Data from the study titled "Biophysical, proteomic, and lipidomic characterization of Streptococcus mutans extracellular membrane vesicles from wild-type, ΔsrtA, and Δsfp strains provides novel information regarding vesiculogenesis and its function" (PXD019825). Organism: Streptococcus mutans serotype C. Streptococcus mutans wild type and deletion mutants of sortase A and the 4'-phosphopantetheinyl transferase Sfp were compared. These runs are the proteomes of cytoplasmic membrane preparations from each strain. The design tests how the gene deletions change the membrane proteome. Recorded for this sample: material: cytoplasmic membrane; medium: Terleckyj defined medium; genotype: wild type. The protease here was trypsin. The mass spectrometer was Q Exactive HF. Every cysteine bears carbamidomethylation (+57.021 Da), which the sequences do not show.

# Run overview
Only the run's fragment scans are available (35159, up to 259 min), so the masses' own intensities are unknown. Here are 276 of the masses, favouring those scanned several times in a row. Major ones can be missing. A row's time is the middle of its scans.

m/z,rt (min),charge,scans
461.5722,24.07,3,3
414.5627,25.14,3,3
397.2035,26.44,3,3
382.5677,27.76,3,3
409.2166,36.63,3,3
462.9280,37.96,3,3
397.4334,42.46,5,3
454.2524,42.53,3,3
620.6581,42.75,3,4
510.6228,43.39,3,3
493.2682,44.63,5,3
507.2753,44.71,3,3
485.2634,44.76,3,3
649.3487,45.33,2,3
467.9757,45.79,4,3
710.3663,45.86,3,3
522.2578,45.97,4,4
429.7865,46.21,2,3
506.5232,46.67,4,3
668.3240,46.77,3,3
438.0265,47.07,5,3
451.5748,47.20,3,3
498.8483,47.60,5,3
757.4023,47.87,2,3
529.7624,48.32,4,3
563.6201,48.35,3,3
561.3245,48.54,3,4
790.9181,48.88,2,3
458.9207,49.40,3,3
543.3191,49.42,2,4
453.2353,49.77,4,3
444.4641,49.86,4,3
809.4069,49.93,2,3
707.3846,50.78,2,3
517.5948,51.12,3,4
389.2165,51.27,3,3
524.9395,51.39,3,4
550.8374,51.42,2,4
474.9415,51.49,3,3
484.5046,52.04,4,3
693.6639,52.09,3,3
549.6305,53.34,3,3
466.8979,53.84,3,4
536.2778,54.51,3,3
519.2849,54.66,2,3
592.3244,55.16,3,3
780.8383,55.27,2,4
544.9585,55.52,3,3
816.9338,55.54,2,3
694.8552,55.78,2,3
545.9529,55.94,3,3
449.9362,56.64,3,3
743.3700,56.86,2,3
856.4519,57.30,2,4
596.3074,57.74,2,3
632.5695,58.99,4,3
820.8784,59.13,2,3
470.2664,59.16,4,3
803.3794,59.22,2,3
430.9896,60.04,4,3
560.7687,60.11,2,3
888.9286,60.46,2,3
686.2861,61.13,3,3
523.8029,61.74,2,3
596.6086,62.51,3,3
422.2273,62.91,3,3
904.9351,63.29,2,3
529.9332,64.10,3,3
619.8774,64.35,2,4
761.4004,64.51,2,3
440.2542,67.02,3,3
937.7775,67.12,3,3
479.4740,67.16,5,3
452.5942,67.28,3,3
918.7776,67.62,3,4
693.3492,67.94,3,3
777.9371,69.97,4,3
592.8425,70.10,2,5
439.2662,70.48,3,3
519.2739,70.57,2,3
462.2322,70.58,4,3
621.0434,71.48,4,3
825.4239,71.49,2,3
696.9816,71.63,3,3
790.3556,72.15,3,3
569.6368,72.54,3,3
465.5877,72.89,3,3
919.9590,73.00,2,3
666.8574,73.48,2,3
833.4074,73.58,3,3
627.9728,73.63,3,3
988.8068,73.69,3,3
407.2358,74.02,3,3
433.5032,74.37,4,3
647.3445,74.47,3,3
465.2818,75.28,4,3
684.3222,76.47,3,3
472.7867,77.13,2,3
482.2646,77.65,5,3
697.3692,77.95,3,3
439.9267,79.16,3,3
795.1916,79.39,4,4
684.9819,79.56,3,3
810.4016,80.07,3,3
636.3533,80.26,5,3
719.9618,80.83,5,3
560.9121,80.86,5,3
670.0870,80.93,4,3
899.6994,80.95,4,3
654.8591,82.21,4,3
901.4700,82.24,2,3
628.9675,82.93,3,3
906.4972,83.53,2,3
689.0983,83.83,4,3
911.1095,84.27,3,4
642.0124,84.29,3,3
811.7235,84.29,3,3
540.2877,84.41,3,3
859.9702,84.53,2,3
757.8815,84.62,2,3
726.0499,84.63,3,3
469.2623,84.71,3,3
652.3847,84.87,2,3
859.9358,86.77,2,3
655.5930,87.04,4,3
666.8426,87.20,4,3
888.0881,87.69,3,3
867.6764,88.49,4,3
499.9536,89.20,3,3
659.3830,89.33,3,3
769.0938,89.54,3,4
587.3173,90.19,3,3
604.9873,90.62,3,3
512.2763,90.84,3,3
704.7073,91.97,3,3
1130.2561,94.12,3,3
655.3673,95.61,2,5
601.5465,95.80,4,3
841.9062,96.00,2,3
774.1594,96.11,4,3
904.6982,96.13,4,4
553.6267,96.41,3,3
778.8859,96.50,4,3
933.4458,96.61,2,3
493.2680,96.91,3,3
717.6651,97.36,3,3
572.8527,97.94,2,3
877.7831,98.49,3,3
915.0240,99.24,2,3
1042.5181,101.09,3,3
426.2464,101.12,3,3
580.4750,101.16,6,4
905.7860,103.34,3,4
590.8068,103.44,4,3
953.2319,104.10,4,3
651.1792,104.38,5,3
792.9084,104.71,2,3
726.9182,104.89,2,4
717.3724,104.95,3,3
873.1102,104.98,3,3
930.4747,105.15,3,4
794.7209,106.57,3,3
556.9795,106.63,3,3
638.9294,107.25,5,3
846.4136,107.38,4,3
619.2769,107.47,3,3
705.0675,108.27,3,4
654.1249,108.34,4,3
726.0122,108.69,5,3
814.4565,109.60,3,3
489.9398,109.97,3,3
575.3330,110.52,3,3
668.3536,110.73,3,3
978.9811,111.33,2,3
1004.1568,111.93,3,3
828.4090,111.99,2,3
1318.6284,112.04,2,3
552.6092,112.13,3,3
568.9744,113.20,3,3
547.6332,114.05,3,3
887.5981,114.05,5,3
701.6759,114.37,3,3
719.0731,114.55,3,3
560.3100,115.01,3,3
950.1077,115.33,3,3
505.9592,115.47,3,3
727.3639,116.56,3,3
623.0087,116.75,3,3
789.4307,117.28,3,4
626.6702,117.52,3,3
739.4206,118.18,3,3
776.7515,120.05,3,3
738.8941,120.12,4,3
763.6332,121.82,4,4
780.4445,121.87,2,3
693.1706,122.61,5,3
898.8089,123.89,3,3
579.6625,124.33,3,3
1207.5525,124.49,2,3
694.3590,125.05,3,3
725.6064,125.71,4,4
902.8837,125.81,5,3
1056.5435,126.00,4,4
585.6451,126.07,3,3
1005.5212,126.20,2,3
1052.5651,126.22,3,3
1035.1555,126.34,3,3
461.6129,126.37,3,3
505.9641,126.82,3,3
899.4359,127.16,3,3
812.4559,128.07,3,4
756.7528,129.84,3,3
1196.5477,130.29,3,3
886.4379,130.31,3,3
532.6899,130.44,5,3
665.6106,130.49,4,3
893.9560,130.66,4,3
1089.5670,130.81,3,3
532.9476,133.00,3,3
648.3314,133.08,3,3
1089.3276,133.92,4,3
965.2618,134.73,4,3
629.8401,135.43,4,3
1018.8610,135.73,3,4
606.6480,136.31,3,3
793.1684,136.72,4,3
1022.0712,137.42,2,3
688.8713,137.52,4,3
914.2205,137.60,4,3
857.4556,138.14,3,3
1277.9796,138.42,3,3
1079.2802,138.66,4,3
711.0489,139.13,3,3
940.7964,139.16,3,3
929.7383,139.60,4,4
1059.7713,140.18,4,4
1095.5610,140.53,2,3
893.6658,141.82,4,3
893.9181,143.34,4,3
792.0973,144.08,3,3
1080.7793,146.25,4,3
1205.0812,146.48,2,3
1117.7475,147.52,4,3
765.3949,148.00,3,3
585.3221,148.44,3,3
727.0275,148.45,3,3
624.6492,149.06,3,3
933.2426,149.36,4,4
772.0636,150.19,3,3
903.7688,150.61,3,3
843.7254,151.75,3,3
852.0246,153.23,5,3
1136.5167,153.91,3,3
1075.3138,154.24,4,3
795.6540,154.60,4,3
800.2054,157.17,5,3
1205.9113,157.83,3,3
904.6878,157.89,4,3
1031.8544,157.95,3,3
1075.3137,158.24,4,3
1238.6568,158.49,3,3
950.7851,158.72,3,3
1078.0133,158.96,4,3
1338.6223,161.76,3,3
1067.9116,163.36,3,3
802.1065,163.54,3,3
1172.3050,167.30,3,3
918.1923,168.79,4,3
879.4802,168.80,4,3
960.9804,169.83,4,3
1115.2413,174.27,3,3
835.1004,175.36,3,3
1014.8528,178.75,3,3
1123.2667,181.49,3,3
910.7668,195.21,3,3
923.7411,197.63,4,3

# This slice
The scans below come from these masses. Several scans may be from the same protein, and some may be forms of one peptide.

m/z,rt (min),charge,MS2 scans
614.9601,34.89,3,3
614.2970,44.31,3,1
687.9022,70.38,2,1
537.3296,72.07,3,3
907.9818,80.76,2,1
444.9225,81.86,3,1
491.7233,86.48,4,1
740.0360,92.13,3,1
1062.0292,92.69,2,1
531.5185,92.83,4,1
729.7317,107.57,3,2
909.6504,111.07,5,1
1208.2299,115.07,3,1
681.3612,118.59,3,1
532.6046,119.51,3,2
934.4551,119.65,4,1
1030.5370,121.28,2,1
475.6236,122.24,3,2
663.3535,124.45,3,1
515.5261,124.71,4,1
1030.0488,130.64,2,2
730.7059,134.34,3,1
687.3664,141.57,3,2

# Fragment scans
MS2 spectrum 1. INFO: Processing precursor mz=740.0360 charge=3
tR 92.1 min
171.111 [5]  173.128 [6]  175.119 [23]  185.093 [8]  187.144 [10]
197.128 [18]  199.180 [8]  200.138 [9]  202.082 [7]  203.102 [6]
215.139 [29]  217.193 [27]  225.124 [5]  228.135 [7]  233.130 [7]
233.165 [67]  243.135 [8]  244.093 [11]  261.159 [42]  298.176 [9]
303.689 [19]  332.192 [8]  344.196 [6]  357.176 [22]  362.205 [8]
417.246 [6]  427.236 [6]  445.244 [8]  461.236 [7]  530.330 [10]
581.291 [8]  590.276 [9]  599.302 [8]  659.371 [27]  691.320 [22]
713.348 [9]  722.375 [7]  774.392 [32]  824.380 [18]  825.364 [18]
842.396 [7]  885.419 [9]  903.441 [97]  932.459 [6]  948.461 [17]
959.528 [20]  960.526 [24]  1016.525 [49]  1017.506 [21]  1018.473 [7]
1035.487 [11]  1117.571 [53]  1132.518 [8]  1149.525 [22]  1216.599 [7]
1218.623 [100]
Identified fragments:
ion	m/z
y3 +QGK	332.19
y4 +E	461.24
y5 +E	590.28
y6 +T	691.32
y9 +GSL	948.46
y10 +S	1035.49
y11 +N	1149.53
b2 +EL	243.14
b5 +ENI	599.30
b6 +N	713.35
b7 +E	842.40
y10-NH3	1018.47
y11-NH3	1132.52
b2-H2O	225.12
b5-H2O	581.29
b7-H2O	824.38
b7-NH3	825.36
a2	215.14
int(LEN)	357.18
Proposed peptides: {"ELENINELINSGSLTEEQGK with an M+1 precursor": 0.99}
Protein: DUF4947 domain-containing protein (IGS65_007105, A0AAX1K200)

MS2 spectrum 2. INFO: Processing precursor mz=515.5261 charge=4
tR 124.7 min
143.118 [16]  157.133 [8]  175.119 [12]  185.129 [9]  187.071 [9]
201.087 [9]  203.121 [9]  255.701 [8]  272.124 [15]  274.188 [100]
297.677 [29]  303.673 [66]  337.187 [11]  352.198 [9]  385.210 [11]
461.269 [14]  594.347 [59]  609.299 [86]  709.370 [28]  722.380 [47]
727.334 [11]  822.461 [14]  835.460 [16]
Identified fragments:
ion	m/z
y1 +R	175.12
y2 +V	274.19
y5 +GYD	609.30
y6 +I	722.38
y7 +L	835.46
b7	727.33
a2	143.12
int(IA-CO)	157.13
int(IA)	185.13
int(AE)	201.09
int(AEA)	272.12
int(IAEA)	385.21
Proposed peptides: {"AVDNVNNIIAEALIGYDVR": 0.90}
Protein: Enolase (eno, Q8DTS9)

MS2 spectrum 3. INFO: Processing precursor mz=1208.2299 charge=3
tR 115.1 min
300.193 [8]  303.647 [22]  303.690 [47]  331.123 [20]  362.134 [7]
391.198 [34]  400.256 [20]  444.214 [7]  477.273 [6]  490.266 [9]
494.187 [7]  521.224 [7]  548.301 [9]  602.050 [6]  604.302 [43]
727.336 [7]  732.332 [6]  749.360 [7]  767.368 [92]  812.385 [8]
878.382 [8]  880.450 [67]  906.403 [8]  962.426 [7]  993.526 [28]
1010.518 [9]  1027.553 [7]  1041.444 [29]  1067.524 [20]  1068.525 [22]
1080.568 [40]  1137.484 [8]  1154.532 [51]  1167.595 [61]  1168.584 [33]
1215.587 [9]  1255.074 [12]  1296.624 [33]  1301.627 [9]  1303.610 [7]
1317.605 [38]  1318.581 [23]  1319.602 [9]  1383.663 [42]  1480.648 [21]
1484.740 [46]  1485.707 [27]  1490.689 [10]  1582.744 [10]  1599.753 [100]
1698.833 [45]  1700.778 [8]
Identified fragments:
ion	m/z
y3 +TDR	391.20
y4 +V	490.27
y5 +N	604.30
y6 +Y	767.37
y7 +I	880.45
y8 +L	993.53
y9 +S	1080.57
y10 +S	1167.60
y11 +E	1296.62
y12 +S	1383.66
y13 +T	1484.74
y14 +D	1599.75
y15 +V	1698.83
b6	749.36
b7 +E	878.38
b8 +Y	1041.44
b8++	521.22
b9 +L	1154.53
b10 +Y	1317.61
b11 +Y	1480.65
b15++	962.43
y14-NH3	1582.74
y25-H2O++	1485.71
b6-NH3	732.33
int(SEN)	331.12
int(SLIY)	477.27
int(YSEN)	494.19
Proposed peptides: {"FTQEKDEYLYYSENLVDTSESSLIYNVTDR with an M+1 precursor": 0.95}
Protein: LysR family transcriptional regulator (IGS65_003870, A0AAX1K538)

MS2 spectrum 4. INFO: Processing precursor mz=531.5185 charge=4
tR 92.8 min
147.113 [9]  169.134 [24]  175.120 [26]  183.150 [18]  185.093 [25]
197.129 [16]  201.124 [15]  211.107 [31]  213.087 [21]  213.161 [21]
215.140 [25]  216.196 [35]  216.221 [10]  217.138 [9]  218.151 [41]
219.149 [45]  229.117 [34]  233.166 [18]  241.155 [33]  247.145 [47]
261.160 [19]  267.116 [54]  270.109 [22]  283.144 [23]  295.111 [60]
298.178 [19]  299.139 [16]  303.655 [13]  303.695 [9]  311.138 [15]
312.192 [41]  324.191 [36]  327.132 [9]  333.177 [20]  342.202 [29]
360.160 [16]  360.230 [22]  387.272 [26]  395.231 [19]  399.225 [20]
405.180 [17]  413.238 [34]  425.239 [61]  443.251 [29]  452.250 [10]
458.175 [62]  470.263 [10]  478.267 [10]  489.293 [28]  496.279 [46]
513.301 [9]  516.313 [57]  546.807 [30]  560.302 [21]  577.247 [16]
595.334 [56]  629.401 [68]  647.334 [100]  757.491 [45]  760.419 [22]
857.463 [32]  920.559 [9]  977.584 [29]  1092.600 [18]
Identified fragments:
ion	m/z
y1 +R	175.12
y3 +VI	387.27
y4 +E	516.31
y5 +I	629.40
y6 +K	757.49
y7 +Y	920.56
y8 +G	977.58
y8++	489.29
y9 +D	1092.60
y9++	546.81
y10++ +P	595.33
b2 +MY	295.11
b3 +Y	458.18
a2	267.12
int(PDG)	270.11
int(IEV-H2O)	324.19
int(IEV)	342.20
Proposed peptides: {"MYYFITDPDGYKIEVIR": 0.99}
Protein: Aldoketomutase (lguL, Q8DSZ8)

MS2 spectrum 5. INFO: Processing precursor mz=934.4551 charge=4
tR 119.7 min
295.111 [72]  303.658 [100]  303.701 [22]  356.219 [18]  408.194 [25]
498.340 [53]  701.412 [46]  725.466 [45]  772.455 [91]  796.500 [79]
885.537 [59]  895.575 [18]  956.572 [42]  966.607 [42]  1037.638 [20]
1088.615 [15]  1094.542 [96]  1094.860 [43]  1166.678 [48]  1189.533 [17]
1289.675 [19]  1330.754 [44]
Identified fragments: none
Proposed peptides: unidentified

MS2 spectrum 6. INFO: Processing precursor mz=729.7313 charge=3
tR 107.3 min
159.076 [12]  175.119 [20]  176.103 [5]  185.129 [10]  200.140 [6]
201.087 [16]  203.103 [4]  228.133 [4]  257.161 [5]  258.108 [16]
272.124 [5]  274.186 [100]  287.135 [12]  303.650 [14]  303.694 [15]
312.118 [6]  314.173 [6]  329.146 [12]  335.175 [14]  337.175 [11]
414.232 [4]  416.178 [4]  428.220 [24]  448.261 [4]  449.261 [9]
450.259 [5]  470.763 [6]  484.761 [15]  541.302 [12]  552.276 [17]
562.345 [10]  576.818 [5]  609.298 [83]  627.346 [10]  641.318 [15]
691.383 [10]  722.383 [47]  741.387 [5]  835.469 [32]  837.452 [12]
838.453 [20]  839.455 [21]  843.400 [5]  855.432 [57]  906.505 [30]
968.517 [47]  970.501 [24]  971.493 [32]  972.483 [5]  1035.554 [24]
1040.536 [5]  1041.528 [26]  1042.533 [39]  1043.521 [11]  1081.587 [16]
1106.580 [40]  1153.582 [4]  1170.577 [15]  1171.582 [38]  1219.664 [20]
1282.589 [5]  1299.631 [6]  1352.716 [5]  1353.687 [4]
Relative to scan 2, this peptide measures about 128.10 Da heavier. Recurring here: scan 2's y1, y2, y5, y6 and y7. Shifted by that mass: that scan's b7 to 855.43 (b8 here).
Identified fragments:
ion	m/z
y1 +R	175.12
y2 +V	274.19
y4 +YD	552.28
y5 +G	609.30
y6 +I	722.38
y7 +L	835.47
y8 +A	906.51
y9 +E	1035.55
y10 +A	1106.58
y11 +I	1219.66
b2 +KA	200.14
b4 +VD	414.23
b6 +NV	627.35
b6++	314.17
b7 +N	741.39
b8 +N	855.43
b8++	428.22
b9 +I	968.52
b9++	484.76
b10 +I	1081.59
b10++	541.30
b11++ +A	576.82
b13 +EA	1352.72
y2-NH3	257.16
int(IA)	185.13
int(AE)	201.09
int(NI)	228.13
int(AEA)	272.12
int(VDN)	329.15
Proposed peptides: {"KAVDNVNNIIAEALIGYDVR": 0.99}
Protein: Enolase (eno, Q8DTS9)

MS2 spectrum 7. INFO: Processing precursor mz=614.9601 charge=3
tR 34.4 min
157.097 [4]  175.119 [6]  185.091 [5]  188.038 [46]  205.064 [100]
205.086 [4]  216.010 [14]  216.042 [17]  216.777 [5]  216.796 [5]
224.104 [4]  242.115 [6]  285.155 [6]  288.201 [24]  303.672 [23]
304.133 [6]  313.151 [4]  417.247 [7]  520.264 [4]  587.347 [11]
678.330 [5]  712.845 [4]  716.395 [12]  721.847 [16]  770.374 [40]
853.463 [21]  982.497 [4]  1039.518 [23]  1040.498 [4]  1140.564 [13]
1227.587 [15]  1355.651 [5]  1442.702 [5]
Identified fragments:
ion	m/z
y1 +R	175.12
y2 +L	288.20
y3 +E	417.25
y5 +AV	587.35
y6 +E	716.40
y7 +H	853.46
y8 +E	982.50
y9 +G	1039.52
y9++	520.26
y10 +T	1140.56
y11 +S	1227.59
y13 +GA	1355.65
y13++	678.33
y14 +S	1442.70
y14++	721.85
y15++ +P	770.37
b2 +GM[+15.9949]	205.06
b3 +V	304.13
y14-H2O++	712.85
int(PS-CO)	157.10
int(PS)	185.09
int(PSG-H2O)	224.10
int(PSG)	242.12
int(PSGA)	313.15
Proposed peptides: {"GM[+15.9949]VPSGASTGEHEAVELR": 0.99}
Protein: Enolase (eno, Q8DTS9)

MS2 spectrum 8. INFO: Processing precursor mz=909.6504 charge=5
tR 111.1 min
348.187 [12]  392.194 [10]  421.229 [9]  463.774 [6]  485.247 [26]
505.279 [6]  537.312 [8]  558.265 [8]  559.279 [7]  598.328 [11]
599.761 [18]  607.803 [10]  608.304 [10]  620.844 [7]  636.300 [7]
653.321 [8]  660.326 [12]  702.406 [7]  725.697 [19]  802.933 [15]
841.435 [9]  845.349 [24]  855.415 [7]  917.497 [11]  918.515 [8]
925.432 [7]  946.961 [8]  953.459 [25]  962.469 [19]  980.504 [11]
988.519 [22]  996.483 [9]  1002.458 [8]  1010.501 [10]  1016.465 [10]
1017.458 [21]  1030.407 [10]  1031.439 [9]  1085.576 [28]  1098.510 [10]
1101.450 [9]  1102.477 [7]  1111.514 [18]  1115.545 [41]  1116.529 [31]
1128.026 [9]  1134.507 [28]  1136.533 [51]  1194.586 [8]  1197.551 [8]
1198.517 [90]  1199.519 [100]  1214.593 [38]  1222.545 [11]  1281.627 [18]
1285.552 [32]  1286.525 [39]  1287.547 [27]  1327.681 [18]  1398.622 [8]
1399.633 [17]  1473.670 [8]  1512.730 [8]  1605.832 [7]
Identified fragments: none
Proposed peptides: not identified

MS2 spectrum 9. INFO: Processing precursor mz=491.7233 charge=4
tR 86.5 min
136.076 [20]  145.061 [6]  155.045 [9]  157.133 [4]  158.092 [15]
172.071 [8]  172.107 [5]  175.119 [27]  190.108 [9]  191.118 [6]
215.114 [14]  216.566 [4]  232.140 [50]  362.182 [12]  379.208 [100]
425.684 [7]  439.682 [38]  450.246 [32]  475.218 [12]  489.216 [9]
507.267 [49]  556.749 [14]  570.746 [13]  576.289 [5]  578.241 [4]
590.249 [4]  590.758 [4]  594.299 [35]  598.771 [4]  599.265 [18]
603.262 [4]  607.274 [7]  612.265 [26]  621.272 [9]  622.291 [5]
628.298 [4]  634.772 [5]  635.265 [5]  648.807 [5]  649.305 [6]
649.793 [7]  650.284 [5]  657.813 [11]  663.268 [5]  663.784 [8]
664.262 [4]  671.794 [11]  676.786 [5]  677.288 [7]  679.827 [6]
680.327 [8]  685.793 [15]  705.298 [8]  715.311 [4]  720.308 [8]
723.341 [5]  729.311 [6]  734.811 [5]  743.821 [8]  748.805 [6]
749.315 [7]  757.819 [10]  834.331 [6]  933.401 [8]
Identified fragments:
ion	m/z
y1 +R	175.12
y2 +G	232.14
y3 +F	379.21
y3++	190.11
y4 +A	450.25
y5 +G	507.27
y6 +S	594.30
y7 +E	723.34
y12++	657.81
b2 +GN	172.07
b7	749.32
y1-NH3	158.09
y2-NH3	215.11
y6-H2O	576.29
y12-NH3++	649.31
b2-NH3	155.05
int(SG)	145.06
imm Y	136.08
Proposed peptides: {"GNPTLEVEVYTESGAFGR with a calcium ion in place of two protons (+37.947 Da); the site is not settled": 0.90}
Protein: Enolase (eno, Q8DTS9)

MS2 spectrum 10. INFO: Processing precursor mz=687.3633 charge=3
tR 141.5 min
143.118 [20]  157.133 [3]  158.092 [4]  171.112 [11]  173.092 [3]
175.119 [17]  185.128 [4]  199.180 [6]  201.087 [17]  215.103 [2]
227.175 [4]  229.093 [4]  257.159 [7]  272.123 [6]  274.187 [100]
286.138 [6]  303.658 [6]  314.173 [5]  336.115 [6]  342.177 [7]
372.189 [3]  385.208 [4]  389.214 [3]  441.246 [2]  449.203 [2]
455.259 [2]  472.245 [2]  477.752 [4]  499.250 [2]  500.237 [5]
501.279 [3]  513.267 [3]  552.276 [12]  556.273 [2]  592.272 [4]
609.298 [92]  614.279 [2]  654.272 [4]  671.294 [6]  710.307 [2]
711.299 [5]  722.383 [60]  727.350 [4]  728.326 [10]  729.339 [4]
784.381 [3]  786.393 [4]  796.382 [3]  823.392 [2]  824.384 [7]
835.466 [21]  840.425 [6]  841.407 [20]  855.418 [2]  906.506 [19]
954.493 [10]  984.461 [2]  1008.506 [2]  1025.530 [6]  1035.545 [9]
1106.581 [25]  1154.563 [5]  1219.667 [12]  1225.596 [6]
Compared with scan 2, this peptide measures about 0.99 Da heavier. Shared peaks include scan 2's y1, y2, y5, y6 and y7. Moved by the same mass: scan 2's b7 to 728.33.
Identified fragments:
ion	m/z
y1 +R	175.12
y2 +V	274.19
y3 +D	389.21
y4 +Y	552.28
y5 +G	609.30
y6 +I	722.38
y7 +L	835.47
y8 +A	906.51
y9 +E	1035.55
y10 +A	1106.58
y11 +I	1219.67
b2 +AV	171.11
b3 +D	286.14
b5 +N[+0.9840]V	500.24
b6 +N	614.28
b7 +N	728.33
b8 +I	841.41
b9 +I	954.49
b10 +A	1025.53
b11 +E	1154.56
b12 +A	1225.60
y1-NH3	158.09
y2-NH3	257.16
y3-NH3	372.19
y5-NH3	592.27
b7-H2O	710.31
b7-NH3	711.30
b8-H2O	823.39
b8-NH3	824.38
b10-NH3	1008.51
a2	143.12
int(IA-CO)	157.13
int(AE-CO)	173.09
int(IA)	185.13
int(II-CO)	199.18
int(AE)	201.09
int(VD)	215.10
int(II)	227.18
int(NN)	229.09
int(AEA)	272.12
int(IAE)	314.17
int(NNI)	342.18
int(IAEA)	385.21
int(VNNI)	441.25
int(IGYD)	449.20
int(NNII)	455.26
Proposed peptides: {"AVDN[+0.9840]VNNIIAEALIGYDVR": 0.55, "AVDNVN[+0.9840]NIIAEALIGYDVR": 0.40}
Same sequence; the site is what is uncertain.
Protein: Enolase (eno, Q8DTS9)

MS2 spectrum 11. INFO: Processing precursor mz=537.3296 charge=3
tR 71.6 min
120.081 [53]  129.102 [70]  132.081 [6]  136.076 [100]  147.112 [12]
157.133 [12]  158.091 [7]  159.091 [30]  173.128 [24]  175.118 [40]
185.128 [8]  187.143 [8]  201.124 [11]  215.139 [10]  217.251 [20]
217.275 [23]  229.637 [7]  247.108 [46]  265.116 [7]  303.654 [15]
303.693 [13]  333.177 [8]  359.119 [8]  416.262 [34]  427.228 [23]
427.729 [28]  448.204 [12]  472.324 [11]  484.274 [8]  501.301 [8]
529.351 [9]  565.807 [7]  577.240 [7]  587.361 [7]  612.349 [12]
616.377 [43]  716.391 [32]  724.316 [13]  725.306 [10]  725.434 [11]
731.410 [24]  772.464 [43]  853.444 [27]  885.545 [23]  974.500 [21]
Identified fragments:
ion	m/z
y1 +R	175.12
y4 +AVA	416.26
y5 +I	529.35
y6 +S	616.38
y8 +GV	772.46
y9 +L	885.55
b7	612.35
b8 +I	725.43
y1-NH3	158.09
Proposed peptides: {"GKLGANAILGVSIAVAR": 0.90}
Protein: Enolase (eno, Q8DTS9)

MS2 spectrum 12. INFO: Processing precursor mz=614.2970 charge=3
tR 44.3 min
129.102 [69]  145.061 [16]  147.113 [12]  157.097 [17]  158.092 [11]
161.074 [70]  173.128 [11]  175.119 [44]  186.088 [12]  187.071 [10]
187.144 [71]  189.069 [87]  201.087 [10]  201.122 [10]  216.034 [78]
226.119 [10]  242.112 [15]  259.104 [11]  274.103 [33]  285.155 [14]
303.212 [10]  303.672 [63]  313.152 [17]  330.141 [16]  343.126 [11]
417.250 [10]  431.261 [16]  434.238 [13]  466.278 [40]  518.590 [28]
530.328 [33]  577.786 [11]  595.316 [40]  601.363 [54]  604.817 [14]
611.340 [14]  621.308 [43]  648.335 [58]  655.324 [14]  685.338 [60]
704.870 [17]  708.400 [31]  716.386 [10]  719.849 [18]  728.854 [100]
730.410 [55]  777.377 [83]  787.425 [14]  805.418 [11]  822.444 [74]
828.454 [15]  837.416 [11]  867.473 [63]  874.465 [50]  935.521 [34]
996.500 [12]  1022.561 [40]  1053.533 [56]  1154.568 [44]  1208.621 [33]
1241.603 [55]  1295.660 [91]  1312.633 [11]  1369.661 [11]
Identified fragments:
ion	m/z
y1 +R	175.12
y3 +E[+14.0157]L	431.26
y4 +V	530.33
y5 +A	601.36
y6 +E	730.41
y7 +H	867.47
y7++	434.24
y8 +E	996.50
y9 +G	1053.53
y10 +T	1154.57
y10++	577.79
y11 +S	1241.60
y11++	621.31
y12 +A	1312.63
y13 +G	1369.66
y13++	685.34
y14++ +S	728.85
y15++ +P	777.38
y15+++	518.59
b2 +GM	189.07
y1-NH3	158.09
y14-H2O++	719.85
a2	161.07
int(SG)	145.06
int(GE)	187.07
int(EA)	201.09
int(PSG)	242.11
int(PSGA)	313.15
Proposed peptides: {"GMVPSGASTGEHEAVE[+14.0157]LR": 0.85}
Protein: Enolase (eno, Q8DTS9)

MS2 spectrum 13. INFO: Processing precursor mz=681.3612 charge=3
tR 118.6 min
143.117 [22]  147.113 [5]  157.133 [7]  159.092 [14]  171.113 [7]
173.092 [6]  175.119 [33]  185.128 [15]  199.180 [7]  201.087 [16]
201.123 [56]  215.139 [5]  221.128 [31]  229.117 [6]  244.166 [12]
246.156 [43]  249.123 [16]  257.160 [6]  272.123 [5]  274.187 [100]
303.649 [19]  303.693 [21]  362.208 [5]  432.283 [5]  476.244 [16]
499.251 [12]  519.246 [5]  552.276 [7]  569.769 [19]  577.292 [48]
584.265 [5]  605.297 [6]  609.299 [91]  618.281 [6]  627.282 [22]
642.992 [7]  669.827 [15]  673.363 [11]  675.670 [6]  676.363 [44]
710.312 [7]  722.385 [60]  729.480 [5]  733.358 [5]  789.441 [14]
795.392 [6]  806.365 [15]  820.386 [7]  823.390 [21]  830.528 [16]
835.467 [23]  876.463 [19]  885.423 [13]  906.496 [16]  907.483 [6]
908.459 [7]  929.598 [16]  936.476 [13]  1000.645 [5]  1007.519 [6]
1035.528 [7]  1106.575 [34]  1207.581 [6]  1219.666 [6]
Identified fragments:
ion	m/z
y1 +R	175.12
y2 +V	274.19
y4 +YD	552.28
y5 +G	609.30
y6 +I	722.39
y7 +L	835.47
y8 +A	906.50
y9 +E	1035.53
y10 +A	1106.58
y11 +I	1219.67
b2 +AV	171.11
b5 +DNV	499.25
b7 +N[-17.0265]N	710.31
b8 +I	823.39
b9 +I	936.48
b10 +A	1007.52
b12 +EA	1207.58
y2-NH3	257.16
b8-NH3	806.37
a2	143.12
a8	795.39
parent-NH3+++	675.67
int(IA-CO)	157.13
int(AE-CO)	173.09
int(IA)	185.13
int(AE)	201.09
int(AEA)	272.12
Proposed peptides: {"AVDNVN[-17.0265]NIIAEALIGYDVR": 0.35, "AVDNVNN[-17.0265]IIAEALIGYDVR": 0.35}
Same sequence; the site is what is uncertain.
Protein: Enolase (eno, Q8DTS9), if the peptide is right

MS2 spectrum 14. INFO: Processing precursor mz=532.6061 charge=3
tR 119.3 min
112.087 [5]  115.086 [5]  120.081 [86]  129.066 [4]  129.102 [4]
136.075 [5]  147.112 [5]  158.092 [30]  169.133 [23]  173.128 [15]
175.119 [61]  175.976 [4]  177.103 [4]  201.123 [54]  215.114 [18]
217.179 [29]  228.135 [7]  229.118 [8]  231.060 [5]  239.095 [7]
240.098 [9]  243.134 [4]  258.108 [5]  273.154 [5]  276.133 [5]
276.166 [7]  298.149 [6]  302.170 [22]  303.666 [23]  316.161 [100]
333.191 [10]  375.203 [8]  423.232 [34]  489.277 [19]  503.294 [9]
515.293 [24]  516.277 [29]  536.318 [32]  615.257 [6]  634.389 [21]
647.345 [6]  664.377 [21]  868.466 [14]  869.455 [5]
Identified fragments:
ion	m/z
y1 +R	175.12
y2 +T	276.17
y3 +F	423.23
y4 +I	536.32
y5 +Q	664.38
y7 +GF	868.47
b2 +DL	229.12
b5 +EQE	615.26
y1-NH3	158.09
y5-NH3	647.35
a2	201.12
int(EQ-H2O)	240.10
int(LE)	243.13
int(EQ)	258.11
int(FQ)	276.13
imm R-NH3	112.09
imm F	120.08
Proposed peptides: {"DLEQELGFQIFTR": 0.99}
Protein: LysR family transcriptional regulator (IGS65_003870, A0AAX1K538)

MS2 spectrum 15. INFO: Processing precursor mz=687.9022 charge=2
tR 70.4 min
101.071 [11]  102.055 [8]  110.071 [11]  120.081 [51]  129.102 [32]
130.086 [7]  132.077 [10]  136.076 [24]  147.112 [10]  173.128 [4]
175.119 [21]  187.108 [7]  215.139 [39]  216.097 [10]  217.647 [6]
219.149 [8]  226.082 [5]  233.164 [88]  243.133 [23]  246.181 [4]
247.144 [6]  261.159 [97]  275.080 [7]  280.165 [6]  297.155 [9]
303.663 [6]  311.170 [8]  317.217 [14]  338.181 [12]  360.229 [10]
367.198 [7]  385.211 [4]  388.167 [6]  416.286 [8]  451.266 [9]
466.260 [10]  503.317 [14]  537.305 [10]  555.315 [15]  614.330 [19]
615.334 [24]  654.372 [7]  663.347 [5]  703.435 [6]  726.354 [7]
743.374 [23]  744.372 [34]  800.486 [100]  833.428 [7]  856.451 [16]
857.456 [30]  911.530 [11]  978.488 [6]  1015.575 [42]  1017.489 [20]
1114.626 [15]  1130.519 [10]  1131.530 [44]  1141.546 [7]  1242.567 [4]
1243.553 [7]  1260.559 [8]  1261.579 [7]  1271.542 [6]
Identified fragments:
ion	m/z
y1 +K	147.11
y2 +V	246.18
y3 +A	317.22
y4 +V	416.29
y5 +S	503.32
y7 +SL	703.44
y8 +P	800.49
y10 +SQ	1015.58
b2 +LF	261.16
b3 +V	360.23
y1-H2O	129.10
y1-NH3	130.09
a2	233.16
int(VS)	187.11
int(SQ)	216.10
int(FV-CO)	219.15
int(FV)	247.14
int(PSLSVA)	555.32
imm Q	101.07
imm F	120.08
Proposed peptides: {"LFVSQPSLSVAVK": 0.99}
Protein: LysR family transcriptional regulator (IGS65_003870, A0AAX1K538)
Probable co-eluting peptide: LENCLEYLYR (2+, m/z 686.83): y1 175.12, b2 243.13, y2 338.18, y3 451.27, y4 614.33, y5 743.37, y6 856.45

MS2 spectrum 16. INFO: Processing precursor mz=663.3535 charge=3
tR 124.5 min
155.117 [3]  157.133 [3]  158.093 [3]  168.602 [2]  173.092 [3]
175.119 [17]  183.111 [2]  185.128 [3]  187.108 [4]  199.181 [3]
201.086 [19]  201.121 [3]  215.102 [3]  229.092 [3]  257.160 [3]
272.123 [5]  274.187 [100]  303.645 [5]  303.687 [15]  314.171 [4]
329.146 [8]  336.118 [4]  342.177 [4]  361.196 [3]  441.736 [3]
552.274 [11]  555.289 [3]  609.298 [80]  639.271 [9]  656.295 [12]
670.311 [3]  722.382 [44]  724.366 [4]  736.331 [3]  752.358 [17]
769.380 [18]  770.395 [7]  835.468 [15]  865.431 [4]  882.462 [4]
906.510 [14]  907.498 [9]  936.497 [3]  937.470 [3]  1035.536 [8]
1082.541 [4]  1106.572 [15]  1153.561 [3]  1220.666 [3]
Compared with scan 2, this peptide measures about 71.04 Da lighter. Recurring here: scan 2's y1, y2, y5, y6 and y7. Shifted by that mass: scan 2's b7 to 656.30 (b6 here).
Identified fragments:
ion	m/z
y1 +R	175.12
y2 +V	274.19
y4 +YD	552.27
y5 +G	609.30
y6 +I	722.38
y7 +L	835.47
y8 +A	906.51
y9 +E	1035.54
y10 +A	1106.57
b2 +VD	215.10
b3 +N	329.15
b6 +VNN	656.30
b7 +I	769.38
b8 +I	882.46
b10 +AE	1082.54
y1-NH3	158.09
y2-NH3	257.16
b6-NH3	639.27
b7-NH3	752.36
b8-NH3	865.43
b9-NH3	936.50
a2	187.11
int(IA-CO)	157.13
int(AE-CO)	173.09
int(IA)	185.13
int(AE)	201.09
int(NN)	229.09
int(AEA)	272.12
int(IAE)	314.17
int(GYD)	336.12
int(NNI)	342.18
Proposed peptides: {"VDNVNNIIAEALIGYDVR": 0.99}
Protein: Enolase (eno, Q8DTS9)

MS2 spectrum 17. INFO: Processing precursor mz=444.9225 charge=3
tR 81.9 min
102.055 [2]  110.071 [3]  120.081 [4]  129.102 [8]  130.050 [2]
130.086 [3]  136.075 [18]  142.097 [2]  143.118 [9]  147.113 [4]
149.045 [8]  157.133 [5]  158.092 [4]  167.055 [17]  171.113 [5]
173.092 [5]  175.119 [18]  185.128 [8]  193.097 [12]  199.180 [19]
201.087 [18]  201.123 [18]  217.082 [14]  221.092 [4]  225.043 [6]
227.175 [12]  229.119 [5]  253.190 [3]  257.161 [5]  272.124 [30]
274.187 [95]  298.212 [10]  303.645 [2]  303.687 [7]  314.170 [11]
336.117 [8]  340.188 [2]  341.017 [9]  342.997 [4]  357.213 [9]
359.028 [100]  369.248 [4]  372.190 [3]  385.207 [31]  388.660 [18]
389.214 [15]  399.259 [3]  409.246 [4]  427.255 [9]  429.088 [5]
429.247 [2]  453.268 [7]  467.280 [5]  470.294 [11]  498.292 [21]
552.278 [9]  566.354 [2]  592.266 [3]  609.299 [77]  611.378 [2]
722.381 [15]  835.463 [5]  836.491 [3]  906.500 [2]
Compared with scan 16, this peptide measures about 655.29 Da lighter. The peaks in common include scan 16's y1, y2, y4, y5, y6, y7 and y8. Moved by the same mass: that scan's b8 to 227.18 (b2 here), b10 to 427.26 (b4 here).
Identified fragments:
ion	m/z
y1 +R	175.12
y2 +V	274.19
y3 +D	389.21
y4 +Y	552.28
y5 +G	609.30
y6 +I	722.38
y7 +L	835.46
y8 +A	906.50
b2 +II	227.18
b3 +A	298.21
b4 +E	427.26
b5 +A	498.29
b6 +L	611.38
y1-NH3	158.09
y2-NH3	257.16
y3-NH3	372.19
y5-NH3	592.27
b4-H2O	409.25
a2	199.18
a4	399.26
a5	470.29
int(IG-CO)	143.12
int(IA-CO)	157.13
int(IG)	171.11
int(AE-CO)	173.09
int(IA)	185.13
int(GY-CO)	193.10
int(AE)	201.09
int(GY)	221.09
int(AEA)	272.12
int(IAE)	314.17
int(GYD)	336.12
int(IAEA)	385.21
imm E	102.06
imm Y	136.08
Proposed peptides: {"IIAEALIGYDVR": 0.99}
Protein: Enolase (eno, Q8DTS9)

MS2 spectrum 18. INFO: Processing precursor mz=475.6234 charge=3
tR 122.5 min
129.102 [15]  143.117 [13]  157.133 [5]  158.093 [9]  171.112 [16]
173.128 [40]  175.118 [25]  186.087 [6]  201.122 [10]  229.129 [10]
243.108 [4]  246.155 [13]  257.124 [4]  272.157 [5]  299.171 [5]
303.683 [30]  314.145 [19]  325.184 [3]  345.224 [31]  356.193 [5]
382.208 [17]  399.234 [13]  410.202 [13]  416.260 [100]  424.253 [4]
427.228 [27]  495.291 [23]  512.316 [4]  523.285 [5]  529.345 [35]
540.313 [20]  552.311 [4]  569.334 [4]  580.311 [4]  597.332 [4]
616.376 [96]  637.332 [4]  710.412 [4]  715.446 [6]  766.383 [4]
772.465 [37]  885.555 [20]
Against scan 11, the neutral mass is about 185.12 Da lighter. Recurring here: that scan's y1, y4, y5, y6, y8 and y9. Moved by the same mass: that scan's b7 to 427.23 (b5 here), b8 to 540.31 (b6 here).
Identified fragments:
ion	m/z
y1 +R	175.12
y2 +A	246.16
y3 +V	345.22
y4 +A	416.26
y5 +I	529.35
y6 +S	616.38
y7 +V	715.45
y8 +G	772.47
y9 +L	885.56
b2 +LG	171.11
b4 +AN	356.19
b5 +A	427.23
b6 +I	540.31
b8 +LG	710.41
y1-NH3	158.09
y2-NH3	229.13
y4-NH3	399.23
y5-NH3	512.32
b5-NH3	410.20
b6-NH3	523.29
a2	143.12
int(SI-CO)	173.13
int(AN)	186.09
int(SI)	201.12
int(GAN)	243.11
int(ANA)	257.12
int(SIA)	272.16
int(NAI)	299.17
int(GANA)	314.15
Proposed peptides: {"LGANAILGVSIAVAR": 0.99}
Protein: Enolase (eno, Q8DTS9)

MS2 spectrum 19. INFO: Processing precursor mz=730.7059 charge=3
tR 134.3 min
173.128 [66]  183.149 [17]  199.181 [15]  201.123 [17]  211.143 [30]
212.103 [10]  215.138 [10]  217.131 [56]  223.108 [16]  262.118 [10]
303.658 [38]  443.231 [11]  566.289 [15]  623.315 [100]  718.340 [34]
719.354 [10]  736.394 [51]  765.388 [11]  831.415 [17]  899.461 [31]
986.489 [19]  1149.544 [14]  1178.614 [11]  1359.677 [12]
Identified fragments:
ion	m/z
y5	566.29
y6 +G	623.32
y7 +L	736.39
y8 +Y	899.46
y9 +S	986.49
y10 +Y	1149.54
y12 +PL	1359.68
b7	718.34
b8 +I	831.42
y7-NH3	719.35
int(IP-CO)	183.15
int(IP)	211.14
int(FN)	262.12
Proposed peptides: {"AAADFLEIPLYSYLGGFNTK": 0.90}
Protein: Enolase (eno, Q8DTS9)

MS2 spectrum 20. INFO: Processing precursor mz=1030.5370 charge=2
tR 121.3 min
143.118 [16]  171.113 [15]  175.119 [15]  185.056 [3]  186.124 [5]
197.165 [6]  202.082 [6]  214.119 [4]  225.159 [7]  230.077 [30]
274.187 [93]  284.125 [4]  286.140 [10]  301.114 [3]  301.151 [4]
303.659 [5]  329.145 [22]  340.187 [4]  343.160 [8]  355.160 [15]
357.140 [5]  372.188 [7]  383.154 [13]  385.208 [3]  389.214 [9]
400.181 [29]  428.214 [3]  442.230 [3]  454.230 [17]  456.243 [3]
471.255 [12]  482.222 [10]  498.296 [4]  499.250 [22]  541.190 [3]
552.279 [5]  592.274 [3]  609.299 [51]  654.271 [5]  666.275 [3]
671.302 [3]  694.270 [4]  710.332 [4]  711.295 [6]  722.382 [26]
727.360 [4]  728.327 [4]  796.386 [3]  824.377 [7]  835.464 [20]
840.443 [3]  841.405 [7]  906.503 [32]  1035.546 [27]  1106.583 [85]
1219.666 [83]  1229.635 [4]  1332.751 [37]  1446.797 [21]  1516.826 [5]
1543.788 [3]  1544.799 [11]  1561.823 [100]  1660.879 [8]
Against scan 2, this peptide measures about 0.98 Da heavier. Shared peaks include scan 2's y1, y2, y5, y6 and y7. Moved by the same mass: scan 2's b7 to 728.33.
Identified fragments:
ion	m/z
y1 +R	175.12
y2 +V	274.19
y3 +D	389.21
y4 +Y	552.28
y5 +G	609.30
y6 +I	722.38
y7 +L	835.46
y8 +A	906.50
y9 +E	1035.55
y10 +A	1106.58
y11 +I	1219.67
y12 +I	1332.75
y13 +N	1446.80
y14 +N[+0.9840]	1561.82
y15 +V	1660.88
b2 +AV	171.11
b3 +D	286.14
b4 +N	400.18
b5 +V	499.25
b7 +N[+0.9840]N	728.33
b8 +I	841.41
y3-NH3	372.19
y5-NH3	592.27
y14-NH3	1544.80
b4-NH3	383.15
b5-NH3	482.22
b7-NH3	711.30
b8-NH3	824.38
a2	143.12
a5	471.26
int(NV-CO)	186.12
int(DN-CO)	202.08
int(NV)	214.12
int(DN)	230.08
int(VDN)	329.15
int(N[+0.9840]NI)	343.16
int(IAEA)	385.21
int(VDNV)	428.21
int(VN[+0.9840]NI)	442.23
int(N[+0.9840]NII)	456.24
Proposed peptides: {"AVDNVN[+0.9840]NIIAEALIGYDVR": 0.98}
Protein: Enolase (eno, Q8DTS9)

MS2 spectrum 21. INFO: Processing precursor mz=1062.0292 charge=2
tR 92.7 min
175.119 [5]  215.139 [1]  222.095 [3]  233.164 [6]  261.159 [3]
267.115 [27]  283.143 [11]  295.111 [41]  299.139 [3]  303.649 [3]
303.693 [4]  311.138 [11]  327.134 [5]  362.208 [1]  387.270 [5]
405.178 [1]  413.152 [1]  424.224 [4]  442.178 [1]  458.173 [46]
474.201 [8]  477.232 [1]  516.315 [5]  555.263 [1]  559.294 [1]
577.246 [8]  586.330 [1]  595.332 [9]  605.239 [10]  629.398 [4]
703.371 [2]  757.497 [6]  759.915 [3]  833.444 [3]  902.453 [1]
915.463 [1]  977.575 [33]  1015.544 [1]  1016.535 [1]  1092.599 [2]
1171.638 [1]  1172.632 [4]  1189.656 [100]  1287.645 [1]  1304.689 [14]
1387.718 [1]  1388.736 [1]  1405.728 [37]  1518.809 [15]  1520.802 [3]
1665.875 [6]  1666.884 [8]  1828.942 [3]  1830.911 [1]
Same neutral mass as scan 4, in a different charge state and at about the same time. The peaks in common include scan 4's y1, y3, y4, y5, y6, y8, y9 and y10++.
Identified fragments:
ion	m/z
y1 +R	175.12
y3 +VI	387.27
y4 +E	516.32
y5 +I	629.40
y6 +K	757.50
y8 +GY	977.58
y9 +D	1092.60
y10 +P	1189.66
y10++	595.33
y11 +D	1304.69
y12 +T	1405.73
y12++	703.37
y13 +I	1518.81
y13++	759.92
y14 +F	1665.88
y14++	833.44
y15 +Y	1828.94
b2 +MY	295.11
b3 +Y	458.17
b4 +F	605.24
y10-H2O	1171.64
y10-NH3	1172.63
y10-H2O++	586.33
y11-NH3	1287.65
y12-H2O	1387.72
a2	267.12
a4	577.25
int(IT)	215.14
int(FI-CO)	233.16
int(FI)	261.16
int(YF-CO)	283.14
int(YY-CO)	299.14
int(YF)	311.14
int(YY)	327.13
int(FIT)	362.21
int(YFI)	424.22
int(YYF)	474.20
int(FITD)	477.23
y14 isotope	1666.88
Proposed peptides: {"MYYFITDPDGYKIEVIR": 0.99}
Protein: Aldoketomutase (lguL, Q8DSZ8)

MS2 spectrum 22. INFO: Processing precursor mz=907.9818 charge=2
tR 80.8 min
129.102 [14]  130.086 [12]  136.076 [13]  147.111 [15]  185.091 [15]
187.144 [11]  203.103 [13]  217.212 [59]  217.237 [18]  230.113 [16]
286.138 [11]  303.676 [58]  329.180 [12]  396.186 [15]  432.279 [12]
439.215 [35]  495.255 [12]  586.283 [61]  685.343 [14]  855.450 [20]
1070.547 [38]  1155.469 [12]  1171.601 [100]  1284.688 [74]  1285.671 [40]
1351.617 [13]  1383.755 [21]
Identified fragments:
ion	m/z
y1 +K	147.11
y3 +YE	439.22
y4 +F	586.28
y5 +V	685.34
y7 +GL	855.45
y9 +SQ	1070.55
y10 +T	1171.60
y11 +L	1284.69
y12 +V	1383.76
b2 +TT	203.10
y1-H2O	129.10
y1-NH3	130.09
b2-H2O	185.09
b3-H2O	286.14
int(TGA)	230.11
int(TGAV)	329.18
imm Y	136.08
Proposed peptides: {"TTTGAVLTSQGLVFYEK": 0.99}
Protein: LysR family transcriptional regulator (IGS65_003870, A0AAX1K538)

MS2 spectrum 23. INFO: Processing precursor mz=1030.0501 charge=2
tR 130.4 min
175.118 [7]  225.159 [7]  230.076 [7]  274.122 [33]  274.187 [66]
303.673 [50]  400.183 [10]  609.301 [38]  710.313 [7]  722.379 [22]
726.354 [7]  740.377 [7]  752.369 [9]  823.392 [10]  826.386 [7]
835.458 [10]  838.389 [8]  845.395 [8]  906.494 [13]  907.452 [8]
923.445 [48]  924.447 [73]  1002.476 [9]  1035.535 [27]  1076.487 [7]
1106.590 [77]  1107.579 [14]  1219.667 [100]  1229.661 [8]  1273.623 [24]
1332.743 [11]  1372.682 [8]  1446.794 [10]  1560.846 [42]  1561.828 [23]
The same neutral mass as scan 2, at another charge, but 6 min later. Shared peaks include scan 2's y1, y2, y5, y6 and y7.
Identified fragments:
ion	m/z
y1 +R	175.12
y2 +V	274.19
y5 +GYD	609.30
y6 +I	722.38
y7 +L	835.46
y8 +A	906.49
y9 +E	1035.54
y10 +A	1106.59
y11 +I	1219.67
y12 +I	1332.74
y13 +N	1446.79
y14 +N	1560.85
b4	400.18
b7-NH3	710.31
b8-NH3	823.39
int(DN)	230.08
Proposed peptides: {"AVDNVNNIIAEALIGYDVR": 0.90}
Protein: Enolase (eno, Q8DTS9)

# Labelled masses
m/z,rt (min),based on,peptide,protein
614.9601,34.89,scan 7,GM[+15.9949]VPSGASTGEHEAVELR,eno
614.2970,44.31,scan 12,GMVPSGASTGEHEAVE[+14.0157]LR,eno
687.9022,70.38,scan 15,LFVSQPSLSVAVK,LysR family transcriptional regulator (A0AAX1K538)
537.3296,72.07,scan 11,GKLGANAILGVSIAVAR,eno
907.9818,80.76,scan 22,TTTGAVLTSQGLVFYEK,LysR family transcriptional regulator (A0AAX1K538)
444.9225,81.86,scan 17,IIAEALIGYDVR,eno
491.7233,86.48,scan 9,GNPTLEVEVYTESGAFGR with a calcium ion in place of two protons (+37.947 Da) (unlocalised),eno
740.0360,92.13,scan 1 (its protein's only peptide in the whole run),ELENINELINSGSLTEEQGK with an M+1 precursor,DUF4947 domain-containing protein (A0AAX1K200) (rests on one peptide)
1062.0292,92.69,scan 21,MYYFITDPDGYKIEVIR,lguL
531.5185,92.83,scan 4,MYYFITDPDGYKIEVIR,lguL
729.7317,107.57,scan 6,KAVDNVNNIIAEALIGYDVR,eno
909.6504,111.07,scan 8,no label,-
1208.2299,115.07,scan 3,FTQEKDEYLYYSENLVDTSESSLIYNVTDR with an M+1 precursor,LysR family transcriptional regulator (A0AAX1K538)
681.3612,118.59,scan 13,AVDNVN[-17.0265]NIIAEALIGYDVR (only a guess),"eno, if the peptide is right"
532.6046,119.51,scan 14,DLEQELGFQIFTR,LysR family transcriptional regulator (A0AAX1K538)
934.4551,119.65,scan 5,no label,-
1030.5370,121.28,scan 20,AVDNVN[+0.9840]NIIAEALIGYDVR,eno
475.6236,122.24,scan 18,LGANAILGVSIAVAR,eno
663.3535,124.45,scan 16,VDNVNNIIAEALIGYDVR,eno
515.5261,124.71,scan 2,AVDNVNNIIAEALIGYDVR,eno
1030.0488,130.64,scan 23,AVDNVNNIIAEALIGYDVR,eno
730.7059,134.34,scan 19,AAADFLEIPLYSYLGGFNTK,eno
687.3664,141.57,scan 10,AVDN[+0.9840]VNNIIAEALIGYDVR (site uncertain),eno

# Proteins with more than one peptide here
- Scans 2, 6, 7, 9, 10, 11, 12, 16, 17, 18, 19, 20 and 23: 9 peptides of Enolase (eno, Q8DTS9). These scans cover residues 17-52, 66-85 and 104-140 of its 432 residues. Scan 13 may belong here too.
- Scans 3, 14, 15 and 22: 4 peptides of LysR family transcriptional regulator (IGS65_003870, A0AAX1K538). These scans cover residues 25-67 and 201-230 of its 301 residues.